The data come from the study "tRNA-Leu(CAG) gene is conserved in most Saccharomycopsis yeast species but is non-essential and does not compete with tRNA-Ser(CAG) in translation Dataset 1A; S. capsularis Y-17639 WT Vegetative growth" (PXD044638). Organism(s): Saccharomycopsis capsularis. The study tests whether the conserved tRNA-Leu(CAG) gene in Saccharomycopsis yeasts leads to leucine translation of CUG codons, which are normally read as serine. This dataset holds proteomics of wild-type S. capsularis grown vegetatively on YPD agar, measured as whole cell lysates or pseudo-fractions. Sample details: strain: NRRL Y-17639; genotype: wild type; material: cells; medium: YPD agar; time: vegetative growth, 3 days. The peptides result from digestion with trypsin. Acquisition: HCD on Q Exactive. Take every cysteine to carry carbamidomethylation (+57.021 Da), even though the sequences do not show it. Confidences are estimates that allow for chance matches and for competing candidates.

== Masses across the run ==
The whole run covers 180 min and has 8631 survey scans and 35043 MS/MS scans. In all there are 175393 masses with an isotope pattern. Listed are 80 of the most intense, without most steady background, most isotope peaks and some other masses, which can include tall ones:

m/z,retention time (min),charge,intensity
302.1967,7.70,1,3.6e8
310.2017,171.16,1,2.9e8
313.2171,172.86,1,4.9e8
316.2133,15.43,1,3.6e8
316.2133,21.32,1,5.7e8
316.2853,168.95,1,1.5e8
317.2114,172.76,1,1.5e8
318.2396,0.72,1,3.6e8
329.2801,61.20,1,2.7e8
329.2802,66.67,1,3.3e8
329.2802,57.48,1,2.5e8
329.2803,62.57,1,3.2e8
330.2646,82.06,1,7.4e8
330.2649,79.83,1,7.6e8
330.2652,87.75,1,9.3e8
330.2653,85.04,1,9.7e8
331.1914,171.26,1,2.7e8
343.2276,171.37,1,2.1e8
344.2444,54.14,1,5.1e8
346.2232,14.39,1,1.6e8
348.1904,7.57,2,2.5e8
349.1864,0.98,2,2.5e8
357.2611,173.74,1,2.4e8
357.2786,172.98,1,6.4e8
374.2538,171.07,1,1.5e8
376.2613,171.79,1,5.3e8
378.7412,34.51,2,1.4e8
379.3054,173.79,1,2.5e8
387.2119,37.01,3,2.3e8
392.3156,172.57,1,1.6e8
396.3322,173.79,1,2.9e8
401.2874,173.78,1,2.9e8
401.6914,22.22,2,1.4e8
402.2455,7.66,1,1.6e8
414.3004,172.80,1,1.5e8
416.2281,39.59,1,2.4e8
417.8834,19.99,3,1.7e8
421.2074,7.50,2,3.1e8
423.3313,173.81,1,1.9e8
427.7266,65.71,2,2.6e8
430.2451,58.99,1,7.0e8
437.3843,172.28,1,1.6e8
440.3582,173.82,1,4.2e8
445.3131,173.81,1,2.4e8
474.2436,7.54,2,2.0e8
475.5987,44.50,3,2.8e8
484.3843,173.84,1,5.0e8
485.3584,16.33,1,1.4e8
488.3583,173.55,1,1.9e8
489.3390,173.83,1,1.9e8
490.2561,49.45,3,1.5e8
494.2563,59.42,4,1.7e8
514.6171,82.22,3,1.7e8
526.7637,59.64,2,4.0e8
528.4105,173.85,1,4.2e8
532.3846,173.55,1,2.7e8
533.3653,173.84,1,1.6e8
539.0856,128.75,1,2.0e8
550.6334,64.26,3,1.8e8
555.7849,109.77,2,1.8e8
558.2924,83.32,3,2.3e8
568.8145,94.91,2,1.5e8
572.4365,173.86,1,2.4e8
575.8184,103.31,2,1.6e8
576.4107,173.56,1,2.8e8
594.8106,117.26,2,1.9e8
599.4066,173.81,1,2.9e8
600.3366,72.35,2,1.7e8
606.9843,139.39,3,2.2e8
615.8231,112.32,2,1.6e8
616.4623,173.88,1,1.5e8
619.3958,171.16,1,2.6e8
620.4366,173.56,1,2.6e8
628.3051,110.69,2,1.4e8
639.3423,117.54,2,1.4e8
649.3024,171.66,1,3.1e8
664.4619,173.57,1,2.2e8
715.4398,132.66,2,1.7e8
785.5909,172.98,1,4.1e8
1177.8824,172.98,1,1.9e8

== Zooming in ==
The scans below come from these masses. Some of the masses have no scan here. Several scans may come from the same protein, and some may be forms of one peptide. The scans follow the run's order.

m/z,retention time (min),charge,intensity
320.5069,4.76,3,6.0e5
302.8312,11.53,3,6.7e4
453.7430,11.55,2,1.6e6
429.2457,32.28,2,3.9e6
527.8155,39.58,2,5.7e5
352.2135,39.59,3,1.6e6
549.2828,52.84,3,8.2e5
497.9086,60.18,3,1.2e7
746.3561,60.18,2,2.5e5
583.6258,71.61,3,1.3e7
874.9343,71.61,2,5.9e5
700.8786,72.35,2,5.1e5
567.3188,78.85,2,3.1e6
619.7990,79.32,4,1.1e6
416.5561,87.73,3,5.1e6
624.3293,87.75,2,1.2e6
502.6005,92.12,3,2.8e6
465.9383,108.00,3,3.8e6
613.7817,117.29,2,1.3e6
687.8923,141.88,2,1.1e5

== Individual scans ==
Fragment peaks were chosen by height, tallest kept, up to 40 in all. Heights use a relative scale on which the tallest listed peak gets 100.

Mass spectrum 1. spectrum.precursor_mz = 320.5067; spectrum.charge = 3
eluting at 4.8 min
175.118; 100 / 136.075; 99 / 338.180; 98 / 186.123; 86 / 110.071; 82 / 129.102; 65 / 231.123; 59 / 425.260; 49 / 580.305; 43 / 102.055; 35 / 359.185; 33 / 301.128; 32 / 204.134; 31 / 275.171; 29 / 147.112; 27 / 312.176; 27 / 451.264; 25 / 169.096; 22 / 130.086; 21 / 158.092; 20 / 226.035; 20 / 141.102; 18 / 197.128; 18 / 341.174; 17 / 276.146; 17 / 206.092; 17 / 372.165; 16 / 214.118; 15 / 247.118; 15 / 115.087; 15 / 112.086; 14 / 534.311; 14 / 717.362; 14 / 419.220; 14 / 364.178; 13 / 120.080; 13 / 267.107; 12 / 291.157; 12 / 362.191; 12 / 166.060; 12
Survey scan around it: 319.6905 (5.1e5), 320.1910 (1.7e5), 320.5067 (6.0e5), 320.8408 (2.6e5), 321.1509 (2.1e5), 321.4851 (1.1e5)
Explained peaks: 175.12 y1 +R, 338.18 y2 +Y, 451.26 y3 +I, 580.31 y4 +E, 717.36 y5 +H, 359.19 y5++, 158.09 y1-NH3, 362.19 b3-H2O, 267.11 internal HE, 102.06 immonium E, 110.07 immonium H, 112.09 immonium R-NH3, 136.08 immonium Y
Sequence: NKHEIYR, secure

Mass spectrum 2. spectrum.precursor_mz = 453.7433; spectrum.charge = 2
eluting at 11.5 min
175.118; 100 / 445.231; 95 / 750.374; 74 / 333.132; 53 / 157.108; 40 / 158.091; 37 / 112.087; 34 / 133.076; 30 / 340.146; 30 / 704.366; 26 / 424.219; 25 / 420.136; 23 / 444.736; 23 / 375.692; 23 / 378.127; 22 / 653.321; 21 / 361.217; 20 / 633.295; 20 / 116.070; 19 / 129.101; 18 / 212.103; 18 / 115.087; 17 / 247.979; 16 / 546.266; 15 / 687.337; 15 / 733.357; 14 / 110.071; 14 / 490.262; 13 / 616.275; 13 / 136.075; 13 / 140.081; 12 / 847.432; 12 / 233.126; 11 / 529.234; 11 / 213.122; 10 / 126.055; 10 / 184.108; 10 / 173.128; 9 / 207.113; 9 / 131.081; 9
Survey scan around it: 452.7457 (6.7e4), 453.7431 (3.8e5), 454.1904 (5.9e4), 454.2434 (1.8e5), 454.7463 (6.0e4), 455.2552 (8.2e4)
Explained peaks: 175.12 y1 +R, 361.22 y3 +SV, 490.26 y4 +E, 653.32 y5 +Y, 750.37 y6 +P, 375.69 y6++, 546.27 b4, 633.30 b5 +S, 157.11 y1-H2O, 158.09 y1-NH3, 733.36 y6-NH3, 529.23 b4-NH3, 616.28 b5-NH3, 444.74 p-H2O++, 445.23 p-NH3++, 112.09 immonium R-NH3, 136.08 immonium Y
Sequence: RPYESVR, secure

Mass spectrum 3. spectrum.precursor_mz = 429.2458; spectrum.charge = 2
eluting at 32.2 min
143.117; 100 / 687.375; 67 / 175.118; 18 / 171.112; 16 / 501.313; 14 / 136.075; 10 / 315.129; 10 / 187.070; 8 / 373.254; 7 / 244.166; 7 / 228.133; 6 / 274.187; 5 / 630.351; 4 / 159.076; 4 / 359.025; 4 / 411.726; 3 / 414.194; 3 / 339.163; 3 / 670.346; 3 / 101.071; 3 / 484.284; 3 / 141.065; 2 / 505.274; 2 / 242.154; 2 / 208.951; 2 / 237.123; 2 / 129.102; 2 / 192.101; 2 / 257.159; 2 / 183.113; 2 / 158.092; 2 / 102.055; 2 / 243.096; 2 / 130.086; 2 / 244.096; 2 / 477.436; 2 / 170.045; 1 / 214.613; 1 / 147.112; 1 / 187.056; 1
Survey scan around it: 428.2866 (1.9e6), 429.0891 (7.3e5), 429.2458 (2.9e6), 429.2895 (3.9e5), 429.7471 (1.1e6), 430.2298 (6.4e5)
Explained peaks: 175.12 y1 +R, 274.19 y2 +V, 373.25 y3 +V, 501.31 y4 +Q, 630.35 y5 +E, 687.38 y6 +G, 171.11 b2 +GI, 228.13 b3 +G, 158.09 y1-NH3, 257.16 y2-NH3, 484.28 y4-NH3, 670.35 y6-NH3, 339.16 b4-H2O, 143.12 a2, 159.08 internal GE-CO, 187.07 internal GE, 315.13 internal GEQ, 414.19 internal GEQV, 101.07 immonium Q, 102.06 immonium E
Sequence: GIGEQVVR, secure

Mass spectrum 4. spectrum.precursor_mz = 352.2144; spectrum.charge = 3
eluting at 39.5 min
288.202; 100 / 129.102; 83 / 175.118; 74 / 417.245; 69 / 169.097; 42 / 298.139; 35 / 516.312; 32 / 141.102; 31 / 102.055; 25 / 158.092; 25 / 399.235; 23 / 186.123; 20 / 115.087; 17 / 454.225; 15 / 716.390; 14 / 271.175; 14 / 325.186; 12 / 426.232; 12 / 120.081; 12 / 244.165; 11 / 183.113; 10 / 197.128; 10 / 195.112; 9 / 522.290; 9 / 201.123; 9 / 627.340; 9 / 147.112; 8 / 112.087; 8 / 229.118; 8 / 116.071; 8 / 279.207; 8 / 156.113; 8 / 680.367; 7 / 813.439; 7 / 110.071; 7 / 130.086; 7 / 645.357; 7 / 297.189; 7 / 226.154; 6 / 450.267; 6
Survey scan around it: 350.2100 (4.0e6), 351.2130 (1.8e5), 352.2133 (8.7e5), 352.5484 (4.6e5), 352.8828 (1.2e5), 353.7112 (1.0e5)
Explained peaks: 175.12 y1 +R, 288.20 y2 +L, 417.25 y3 +E, 516.31 y4 +V, 645.36 y5 +E, 716.39 y6 +A, 813.44 y7 +P, 158.09 y1-NH3, 271.18 y2-NH3, 399.24 y3-H2O, 627.34 y5-H2O, 197.13 b4-NH3++, 522.29 b5-NH3, 141.10 internal PA-CO, 169.10 internal PA, 201.12 internal EV-CO, 226.15 internal KP, 229.12 internal EV, 297.19 internal KPA, 298.14 internal PAE, 426.23 internal KPAE, 102.06 immonium E, 112.09 immonium R-NH3
Sequence: LKPAEVELR, secure

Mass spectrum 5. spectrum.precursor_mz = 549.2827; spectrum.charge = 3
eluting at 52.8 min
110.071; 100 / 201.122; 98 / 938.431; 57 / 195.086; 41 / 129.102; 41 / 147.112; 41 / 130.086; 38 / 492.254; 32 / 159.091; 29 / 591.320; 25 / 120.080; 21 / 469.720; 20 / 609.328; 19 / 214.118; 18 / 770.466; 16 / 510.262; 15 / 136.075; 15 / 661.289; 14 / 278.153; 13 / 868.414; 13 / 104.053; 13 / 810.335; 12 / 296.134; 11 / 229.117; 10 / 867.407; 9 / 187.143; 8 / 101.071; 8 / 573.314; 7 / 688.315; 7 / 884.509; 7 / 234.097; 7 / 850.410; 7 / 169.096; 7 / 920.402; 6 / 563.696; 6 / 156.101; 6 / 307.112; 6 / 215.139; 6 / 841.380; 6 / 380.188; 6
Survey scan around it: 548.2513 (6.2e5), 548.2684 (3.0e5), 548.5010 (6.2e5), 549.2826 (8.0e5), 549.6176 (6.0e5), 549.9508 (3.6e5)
Explained peaks: 147.11 y1 +K, 278.15 y2 +M, 841.38 y6, 938.43 y7 +P, 469.72 y7++, 195.09 b2 +HG, 296.13 b3 +T, 510.26 b5 +LT, 609.33 b6 +V, 129.10 y1-H2O, 130.09 y1-NH3, 661.29 y5-NH3, 492.25 b5-H2O, 591.32 b6-H2O, 187.14 internal TL-CO, 201.12 internal TV, 215.14 internal TL, 104.05 immonium M, 110.07 immonium H, 136.08 immonium Y
Sequence: HGTLTVVPYRD(+14.02)DMK, outside chance; HGTLTVVPYRDD(+14.02)MK, outside chance; HGTLTVVPYR(+14.02)DDMK, outside chance
Positional isomers that this scan does not fully resolve.

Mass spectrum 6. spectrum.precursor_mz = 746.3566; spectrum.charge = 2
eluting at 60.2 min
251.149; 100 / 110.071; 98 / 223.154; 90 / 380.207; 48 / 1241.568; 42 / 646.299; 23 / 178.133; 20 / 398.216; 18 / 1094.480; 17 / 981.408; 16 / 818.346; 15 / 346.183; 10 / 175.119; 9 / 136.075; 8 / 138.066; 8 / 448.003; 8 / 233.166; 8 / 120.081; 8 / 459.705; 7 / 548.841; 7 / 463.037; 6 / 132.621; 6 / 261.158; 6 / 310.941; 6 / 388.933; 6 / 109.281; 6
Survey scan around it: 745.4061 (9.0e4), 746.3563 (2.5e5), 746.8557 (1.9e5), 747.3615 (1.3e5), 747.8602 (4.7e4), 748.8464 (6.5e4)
Explained peaks: 175.12 y1 +R, 346.18 y3 +GN, 646.30 y5 +FH(+15.99), 818.35 y7 +GD, 981.41 y8 +Y, 1094.48 y9 +L, 1241.57 y10 +F, 251.15 b2 +HL, 398.22 b3 +F, 380.21 b3-H2O, 223.15 a2, 233.17 internal LF-CO, 261.16 internal LF, 110.07 immonium H, 120.08 immonium F, 136.08 immonium Y
Sequence: HLFLYGDFH(+15.99)GNR, favoured

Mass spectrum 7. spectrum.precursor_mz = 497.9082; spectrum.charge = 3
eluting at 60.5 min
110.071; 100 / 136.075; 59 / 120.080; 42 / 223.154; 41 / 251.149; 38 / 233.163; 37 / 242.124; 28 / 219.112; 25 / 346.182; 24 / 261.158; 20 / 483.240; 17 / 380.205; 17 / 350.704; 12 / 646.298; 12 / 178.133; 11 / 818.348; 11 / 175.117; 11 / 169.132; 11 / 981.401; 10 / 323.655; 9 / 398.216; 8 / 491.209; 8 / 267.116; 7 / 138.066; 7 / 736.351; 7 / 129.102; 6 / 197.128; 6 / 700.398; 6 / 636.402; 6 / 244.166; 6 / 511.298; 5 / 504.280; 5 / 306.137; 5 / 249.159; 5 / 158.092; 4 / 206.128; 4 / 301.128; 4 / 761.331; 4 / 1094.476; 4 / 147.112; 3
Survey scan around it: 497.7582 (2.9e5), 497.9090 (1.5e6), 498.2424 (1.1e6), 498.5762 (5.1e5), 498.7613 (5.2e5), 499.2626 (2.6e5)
Explained peaks: nothing assigned
Sequence: not identified

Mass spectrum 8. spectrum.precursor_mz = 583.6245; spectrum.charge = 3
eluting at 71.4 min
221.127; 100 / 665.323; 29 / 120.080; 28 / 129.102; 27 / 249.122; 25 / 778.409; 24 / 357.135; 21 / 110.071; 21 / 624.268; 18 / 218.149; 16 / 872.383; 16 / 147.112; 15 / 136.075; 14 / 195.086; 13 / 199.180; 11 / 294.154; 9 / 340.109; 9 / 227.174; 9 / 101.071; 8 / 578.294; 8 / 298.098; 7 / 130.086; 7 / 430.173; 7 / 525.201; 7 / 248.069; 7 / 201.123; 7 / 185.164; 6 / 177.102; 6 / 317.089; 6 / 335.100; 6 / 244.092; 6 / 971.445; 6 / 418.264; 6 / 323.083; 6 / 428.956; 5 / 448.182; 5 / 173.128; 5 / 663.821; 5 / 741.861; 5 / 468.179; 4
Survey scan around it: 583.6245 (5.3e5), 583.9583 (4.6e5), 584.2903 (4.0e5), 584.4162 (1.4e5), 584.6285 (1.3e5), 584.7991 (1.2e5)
Explained peaks: 147.11 y1 +K, 218.15 y2 +A, 418.26 y4 +SI, 578.29 y5 +C, 665.32 y6 +S, 778.41 y7 +L, 249.12 b2 +TF, 872.38 b8, 971.45 b9 +V, 129.10 y1-H2O, 130.09 y1-NH3, 201.12 y2-NH3, 663.82 y12-H2O++, 741.86 y14-H2O++, 221.13 a2, 195.09 internal GH, 248.07 internal SC, 294.15 internal VGH, 317.09 internal SCS-H2O, 335.10 internal SCS, 448.18 internal LSCS, 468.18 internal HTND, 110.07 immonium H, 120.08 immonium F
Sequence: TFVGHTNDVLSCSIAK, secure

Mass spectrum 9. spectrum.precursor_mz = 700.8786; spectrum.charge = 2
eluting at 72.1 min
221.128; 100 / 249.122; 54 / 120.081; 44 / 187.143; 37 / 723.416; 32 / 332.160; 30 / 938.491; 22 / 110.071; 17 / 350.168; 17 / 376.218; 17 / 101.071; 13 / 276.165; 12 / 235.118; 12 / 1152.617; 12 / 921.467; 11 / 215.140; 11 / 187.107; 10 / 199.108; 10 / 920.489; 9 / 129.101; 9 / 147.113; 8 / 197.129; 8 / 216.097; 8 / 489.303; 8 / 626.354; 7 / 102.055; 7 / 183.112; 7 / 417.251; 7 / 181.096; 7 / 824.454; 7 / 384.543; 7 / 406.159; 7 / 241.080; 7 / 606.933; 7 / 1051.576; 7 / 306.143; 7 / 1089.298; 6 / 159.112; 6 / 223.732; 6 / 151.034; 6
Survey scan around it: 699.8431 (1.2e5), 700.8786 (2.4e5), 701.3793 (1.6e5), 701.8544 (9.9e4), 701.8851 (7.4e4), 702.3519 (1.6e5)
Explained peaks: 147.11 y1 +K, 376.22 y4 +GAT, 489.30 y5 +I, 626.35 y6 +H, 723.42 y7 +P, 824.45 y8 +T, 938.49 y9 +N, 1051.58 y10 +I, 1152.62 y11 +T, 249.12 b2 +TF, 350.17 b3 +T, 129.10 y1-H2O, 920.49 y9-H2O, 921.47 y9-NH3, 332.16 b3-H2O, 221.13 a2, 181.10 internal TP-H2O, 187.14 internal TI-CO, 197.13 internal TI-H2O, 199.11 internal TP, 215.14 internal TI, 216.10 internal NT, 235.12 internal PH, 110.07 immonium H, 120.08 immonium F
Sequence: TFTINTPHIGATK, secure

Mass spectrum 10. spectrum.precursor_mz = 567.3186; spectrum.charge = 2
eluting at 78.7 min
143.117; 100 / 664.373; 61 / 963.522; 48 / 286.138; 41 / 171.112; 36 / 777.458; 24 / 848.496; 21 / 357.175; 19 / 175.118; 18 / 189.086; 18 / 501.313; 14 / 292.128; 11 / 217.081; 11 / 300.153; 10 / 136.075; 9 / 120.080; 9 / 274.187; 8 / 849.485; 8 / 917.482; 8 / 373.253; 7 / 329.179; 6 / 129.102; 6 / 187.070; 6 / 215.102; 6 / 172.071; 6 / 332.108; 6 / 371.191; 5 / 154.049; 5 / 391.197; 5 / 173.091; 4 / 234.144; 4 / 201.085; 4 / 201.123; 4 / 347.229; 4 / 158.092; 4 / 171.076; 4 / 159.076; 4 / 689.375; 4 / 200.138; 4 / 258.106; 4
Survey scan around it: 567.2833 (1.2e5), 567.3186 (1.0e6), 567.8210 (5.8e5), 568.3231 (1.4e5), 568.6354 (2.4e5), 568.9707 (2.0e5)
Explained peaks: 175.12 y1 +R, 274.19 y2 +V, 373.25 y3 +V, 501.31 y4 +Q, 664.37 y5 +Y, 777.46 y6 +I, 848.50 y7 +A, 963.52 y8 +D, 171.11 b2 +AV, 286.14 b3 +D, 357.18 b4 +A, 158.09 y1-NH3, 143.12 a2, 329.18 a4, 159.08 internal DA-CO, 187.07 internal DA, 215.10 internal VD, 292.13 internal YQ, 300.15 internal DAI, 391.20 internal YQV, 136.08 immonium Y
Sequence: AVDAIYQVVR, secure

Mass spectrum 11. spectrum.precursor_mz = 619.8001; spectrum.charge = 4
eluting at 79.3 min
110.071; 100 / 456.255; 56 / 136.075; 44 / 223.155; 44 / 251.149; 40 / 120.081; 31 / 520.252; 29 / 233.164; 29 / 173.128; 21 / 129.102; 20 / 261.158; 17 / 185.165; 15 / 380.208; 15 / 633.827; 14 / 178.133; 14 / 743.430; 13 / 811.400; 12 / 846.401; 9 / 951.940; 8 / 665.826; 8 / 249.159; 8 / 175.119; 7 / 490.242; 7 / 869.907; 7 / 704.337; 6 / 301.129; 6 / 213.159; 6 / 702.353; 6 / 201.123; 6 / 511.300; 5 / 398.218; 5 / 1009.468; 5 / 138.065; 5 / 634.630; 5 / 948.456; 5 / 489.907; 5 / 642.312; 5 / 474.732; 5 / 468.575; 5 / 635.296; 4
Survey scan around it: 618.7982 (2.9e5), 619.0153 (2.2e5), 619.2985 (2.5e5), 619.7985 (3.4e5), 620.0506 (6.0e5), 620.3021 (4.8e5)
Explained peaks: nothing assigned
Sequence: unknown

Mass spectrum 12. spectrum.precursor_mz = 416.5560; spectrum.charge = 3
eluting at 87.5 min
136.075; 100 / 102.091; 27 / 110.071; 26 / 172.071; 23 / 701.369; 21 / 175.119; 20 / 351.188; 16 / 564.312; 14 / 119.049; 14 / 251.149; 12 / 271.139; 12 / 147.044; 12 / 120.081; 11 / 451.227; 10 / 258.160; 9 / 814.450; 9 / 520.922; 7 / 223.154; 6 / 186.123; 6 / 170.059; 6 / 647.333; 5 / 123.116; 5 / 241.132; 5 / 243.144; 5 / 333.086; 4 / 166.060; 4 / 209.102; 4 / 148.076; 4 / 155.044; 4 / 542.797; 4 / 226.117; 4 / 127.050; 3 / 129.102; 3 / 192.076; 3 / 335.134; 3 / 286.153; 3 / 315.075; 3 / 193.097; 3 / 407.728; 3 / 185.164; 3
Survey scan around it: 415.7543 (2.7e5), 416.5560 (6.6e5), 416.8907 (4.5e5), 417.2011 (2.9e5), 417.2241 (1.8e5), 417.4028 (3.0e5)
Explained peaks: 175.12 y1 +R, 451.23 y3 +FE, 226.12 y3++, 564.31 y4 +L, 701.37 y5 +H, 351.19 y5++, 814.45 y6 +I, 407.73 y6++, 542.80 y9++ +GNV, 335.13 b3 +YGN, 286.15 y2-H2O, 193.10 a2, 172.07 internal GN, 223.15 internal IH-CO, 251.15 internal IH, 271.14 internal GNV, 110.07 immonium H, 120.08 immonium F, 136.08 immonium Y
Sequence: YGNVIHLFER, secure

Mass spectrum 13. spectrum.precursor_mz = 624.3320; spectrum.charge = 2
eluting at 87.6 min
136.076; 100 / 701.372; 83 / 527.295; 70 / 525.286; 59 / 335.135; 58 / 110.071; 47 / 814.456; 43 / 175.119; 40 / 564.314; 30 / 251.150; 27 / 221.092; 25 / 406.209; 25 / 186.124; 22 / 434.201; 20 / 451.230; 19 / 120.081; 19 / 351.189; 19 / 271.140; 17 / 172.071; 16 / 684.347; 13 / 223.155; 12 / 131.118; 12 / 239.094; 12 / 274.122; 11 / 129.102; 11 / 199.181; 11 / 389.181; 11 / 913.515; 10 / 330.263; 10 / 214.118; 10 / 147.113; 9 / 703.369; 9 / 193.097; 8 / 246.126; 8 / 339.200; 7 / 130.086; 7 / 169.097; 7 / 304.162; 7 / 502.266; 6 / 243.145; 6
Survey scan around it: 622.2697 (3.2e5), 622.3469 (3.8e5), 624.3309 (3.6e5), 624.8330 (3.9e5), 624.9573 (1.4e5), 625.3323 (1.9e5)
The same neutral mass as scan 12, at another charge and at about the same time. Recurring here: that scan's b3, y1, y3, y4, y5, y5++ and y6.
Explained peaks: 175.12 y1 +R, 304.16 y2 +E, 451.23 y3 +F, 564.31 y4 +L, 701.37 y5 +H, 351.19 y5++, 814.46 y6 +I, 221.09 b2 +YG, 335.14 b3 +N, 434.20 b4 +V, 684.35 b6 +IH, 193.10 a2, 406.21 a4, 172.07 internal GN, 186.12 internal NV-CO, 214.12 internal NV, 223.16 internal IH-CO, 251.15 internal IH, 271.14 internal GNV, 110.07 immonium H, 120.08 immonium F, 136.08 immonium Y
Sequence: YGNVIHLFER, secure

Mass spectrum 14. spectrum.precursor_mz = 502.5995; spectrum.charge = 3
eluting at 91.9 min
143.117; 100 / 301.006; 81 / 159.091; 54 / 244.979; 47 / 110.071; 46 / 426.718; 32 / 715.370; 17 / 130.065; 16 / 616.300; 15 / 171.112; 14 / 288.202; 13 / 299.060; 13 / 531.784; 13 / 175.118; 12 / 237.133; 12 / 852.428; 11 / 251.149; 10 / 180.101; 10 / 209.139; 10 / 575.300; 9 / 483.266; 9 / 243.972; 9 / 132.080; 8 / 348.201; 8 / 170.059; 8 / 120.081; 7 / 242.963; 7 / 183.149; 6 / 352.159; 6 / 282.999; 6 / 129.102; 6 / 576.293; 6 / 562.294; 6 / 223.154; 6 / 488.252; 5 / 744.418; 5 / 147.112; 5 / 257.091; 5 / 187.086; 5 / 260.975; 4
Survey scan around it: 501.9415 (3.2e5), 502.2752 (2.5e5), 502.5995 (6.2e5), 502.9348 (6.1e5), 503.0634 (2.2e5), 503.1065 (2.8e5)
Explained peaks: nothing assigned
Sequence: no reliable match

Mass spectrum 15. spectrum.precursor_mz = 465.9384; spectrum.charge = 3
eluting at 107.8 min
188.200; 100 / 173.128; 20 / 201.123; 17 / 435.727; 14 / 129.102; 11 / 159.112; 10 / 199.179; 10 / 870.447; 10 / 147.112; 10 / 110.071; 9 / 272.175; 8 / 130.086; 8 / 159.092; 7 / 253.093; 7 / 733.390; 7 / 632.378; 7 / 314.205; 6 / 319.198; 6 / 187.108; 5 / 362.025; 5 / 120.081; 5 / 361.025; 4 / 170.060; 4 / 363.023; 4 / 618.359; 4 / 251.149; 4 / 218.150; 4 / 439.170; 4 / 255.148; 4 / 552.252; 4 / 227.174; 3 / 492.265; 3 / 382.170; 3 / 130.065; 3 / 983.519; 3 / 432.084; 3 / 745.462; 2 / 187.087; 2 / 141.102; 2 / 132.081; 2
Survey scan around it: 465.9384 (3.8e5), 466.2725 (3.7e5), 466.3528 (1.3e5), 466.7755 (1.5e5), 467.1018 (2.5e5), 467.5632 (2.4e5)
Explained peaks: nothing assigned
Sequence: no peptide assigned

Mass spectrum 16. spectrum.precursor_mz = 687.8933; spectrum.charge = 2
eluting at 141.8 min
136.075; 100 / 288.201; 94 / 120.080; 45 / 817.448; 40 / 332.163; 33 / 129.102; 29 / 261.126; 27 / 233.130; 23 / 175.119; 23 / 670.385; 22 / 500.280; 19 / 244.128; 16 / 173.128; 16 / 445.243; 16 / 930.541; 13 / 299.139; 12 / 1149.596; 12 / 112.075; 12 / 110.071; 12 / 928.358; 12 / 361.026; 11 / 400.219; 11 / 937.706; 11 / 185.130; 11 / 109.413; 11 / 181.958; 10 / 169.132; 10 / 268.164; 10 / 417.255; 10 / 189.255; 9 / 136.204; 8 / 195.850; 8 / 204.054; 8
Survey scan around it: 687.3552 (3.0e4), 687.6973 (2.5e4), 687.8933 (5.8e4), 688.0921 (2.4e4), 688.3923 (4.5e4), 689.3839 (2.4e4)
Explained peaks: nothing assigned
Sequence: unassigned

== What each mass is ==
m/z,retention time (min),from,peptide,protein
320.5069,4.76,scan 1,NKHEIYR,RP21 (A0AAV5QR40)
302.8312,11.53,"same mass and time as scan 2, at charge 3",RPYESVR,RP21 (A0AAV5QR40)
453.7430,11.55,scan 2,RPYESVR,RP21 (A0AAV5QR40)
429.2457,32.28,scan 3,GIGEQVVR,NAD-dependent epimerase/dehydratase domain-containing protein (A0AAV5QHM2)
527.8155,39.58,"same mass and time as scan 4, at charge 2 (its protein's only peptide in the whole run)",LKPAEVELR,Erv25 protein (A0AAV5QUK0) (rests on one peptide)
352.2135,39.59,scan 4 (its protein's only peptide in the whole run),LKPAEVELR,Erv25 protein (A0AAV5QUK0) (rests on one peptide)
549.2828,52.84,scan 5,HGTLTVVPYRD(+14.02)DMK (site uncertain),NAD-dependent epimerase/dehydratase domain-containing protein (A0AAV5QHM2)
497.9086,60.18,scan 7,unassigned,-
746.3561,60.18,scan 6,HLFLYGDFH(+15.99)GNR (uncertain),"Phosphotransferase (A0AAV5QLZ2), if the peptide is right"
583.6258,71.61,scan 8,TFVGHTNDVLSCSIAK,Small ribosomal subunit protein RACK1 (A0AAV5QN41)
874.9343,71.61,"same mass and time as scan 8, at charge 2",TFVGHTNDVLSCSIAK,Small ribosomal subunit protein RACK1 (A0AAV5QN41)
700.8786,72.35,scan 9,TFTINTPHIGATK,Acyl-coenzyme A oxidase (A0AAV5QJJ7)
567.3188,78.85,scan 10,AVDAIYQVVR,OLA1
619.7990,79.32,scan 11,unassigned,-
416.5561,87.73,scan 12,YGNVIHLFER,Pyruvate carboxylase (A0AAV5QSU1)
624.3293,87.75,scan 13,YGNVIHLFER,Pyruvate carboxylase (A0AAV5QSU1)
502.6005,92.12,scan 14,unassigned,-
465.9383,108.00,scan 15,unassigned,-
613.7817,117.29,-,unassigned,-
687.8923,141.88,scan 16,unassigned,-

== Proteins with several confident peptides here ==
- Scans 1 and 2: 2 peptides of RP21 (DASC09_045360, A0AAV5QR40, Saccharomycopsis crataegensis). These scans cover residues 17-23 and 38-44 of its 187 residues.
- Scans 3 and 5: 2 peptides of NAD-dependent epimerase/dehydratase domain-containing protein (DASC09_016780, A0AAV5QHM2, Saccharomycopsis crataegensis). These scans cover residues 75-88 and 183-190 of its 376 residues.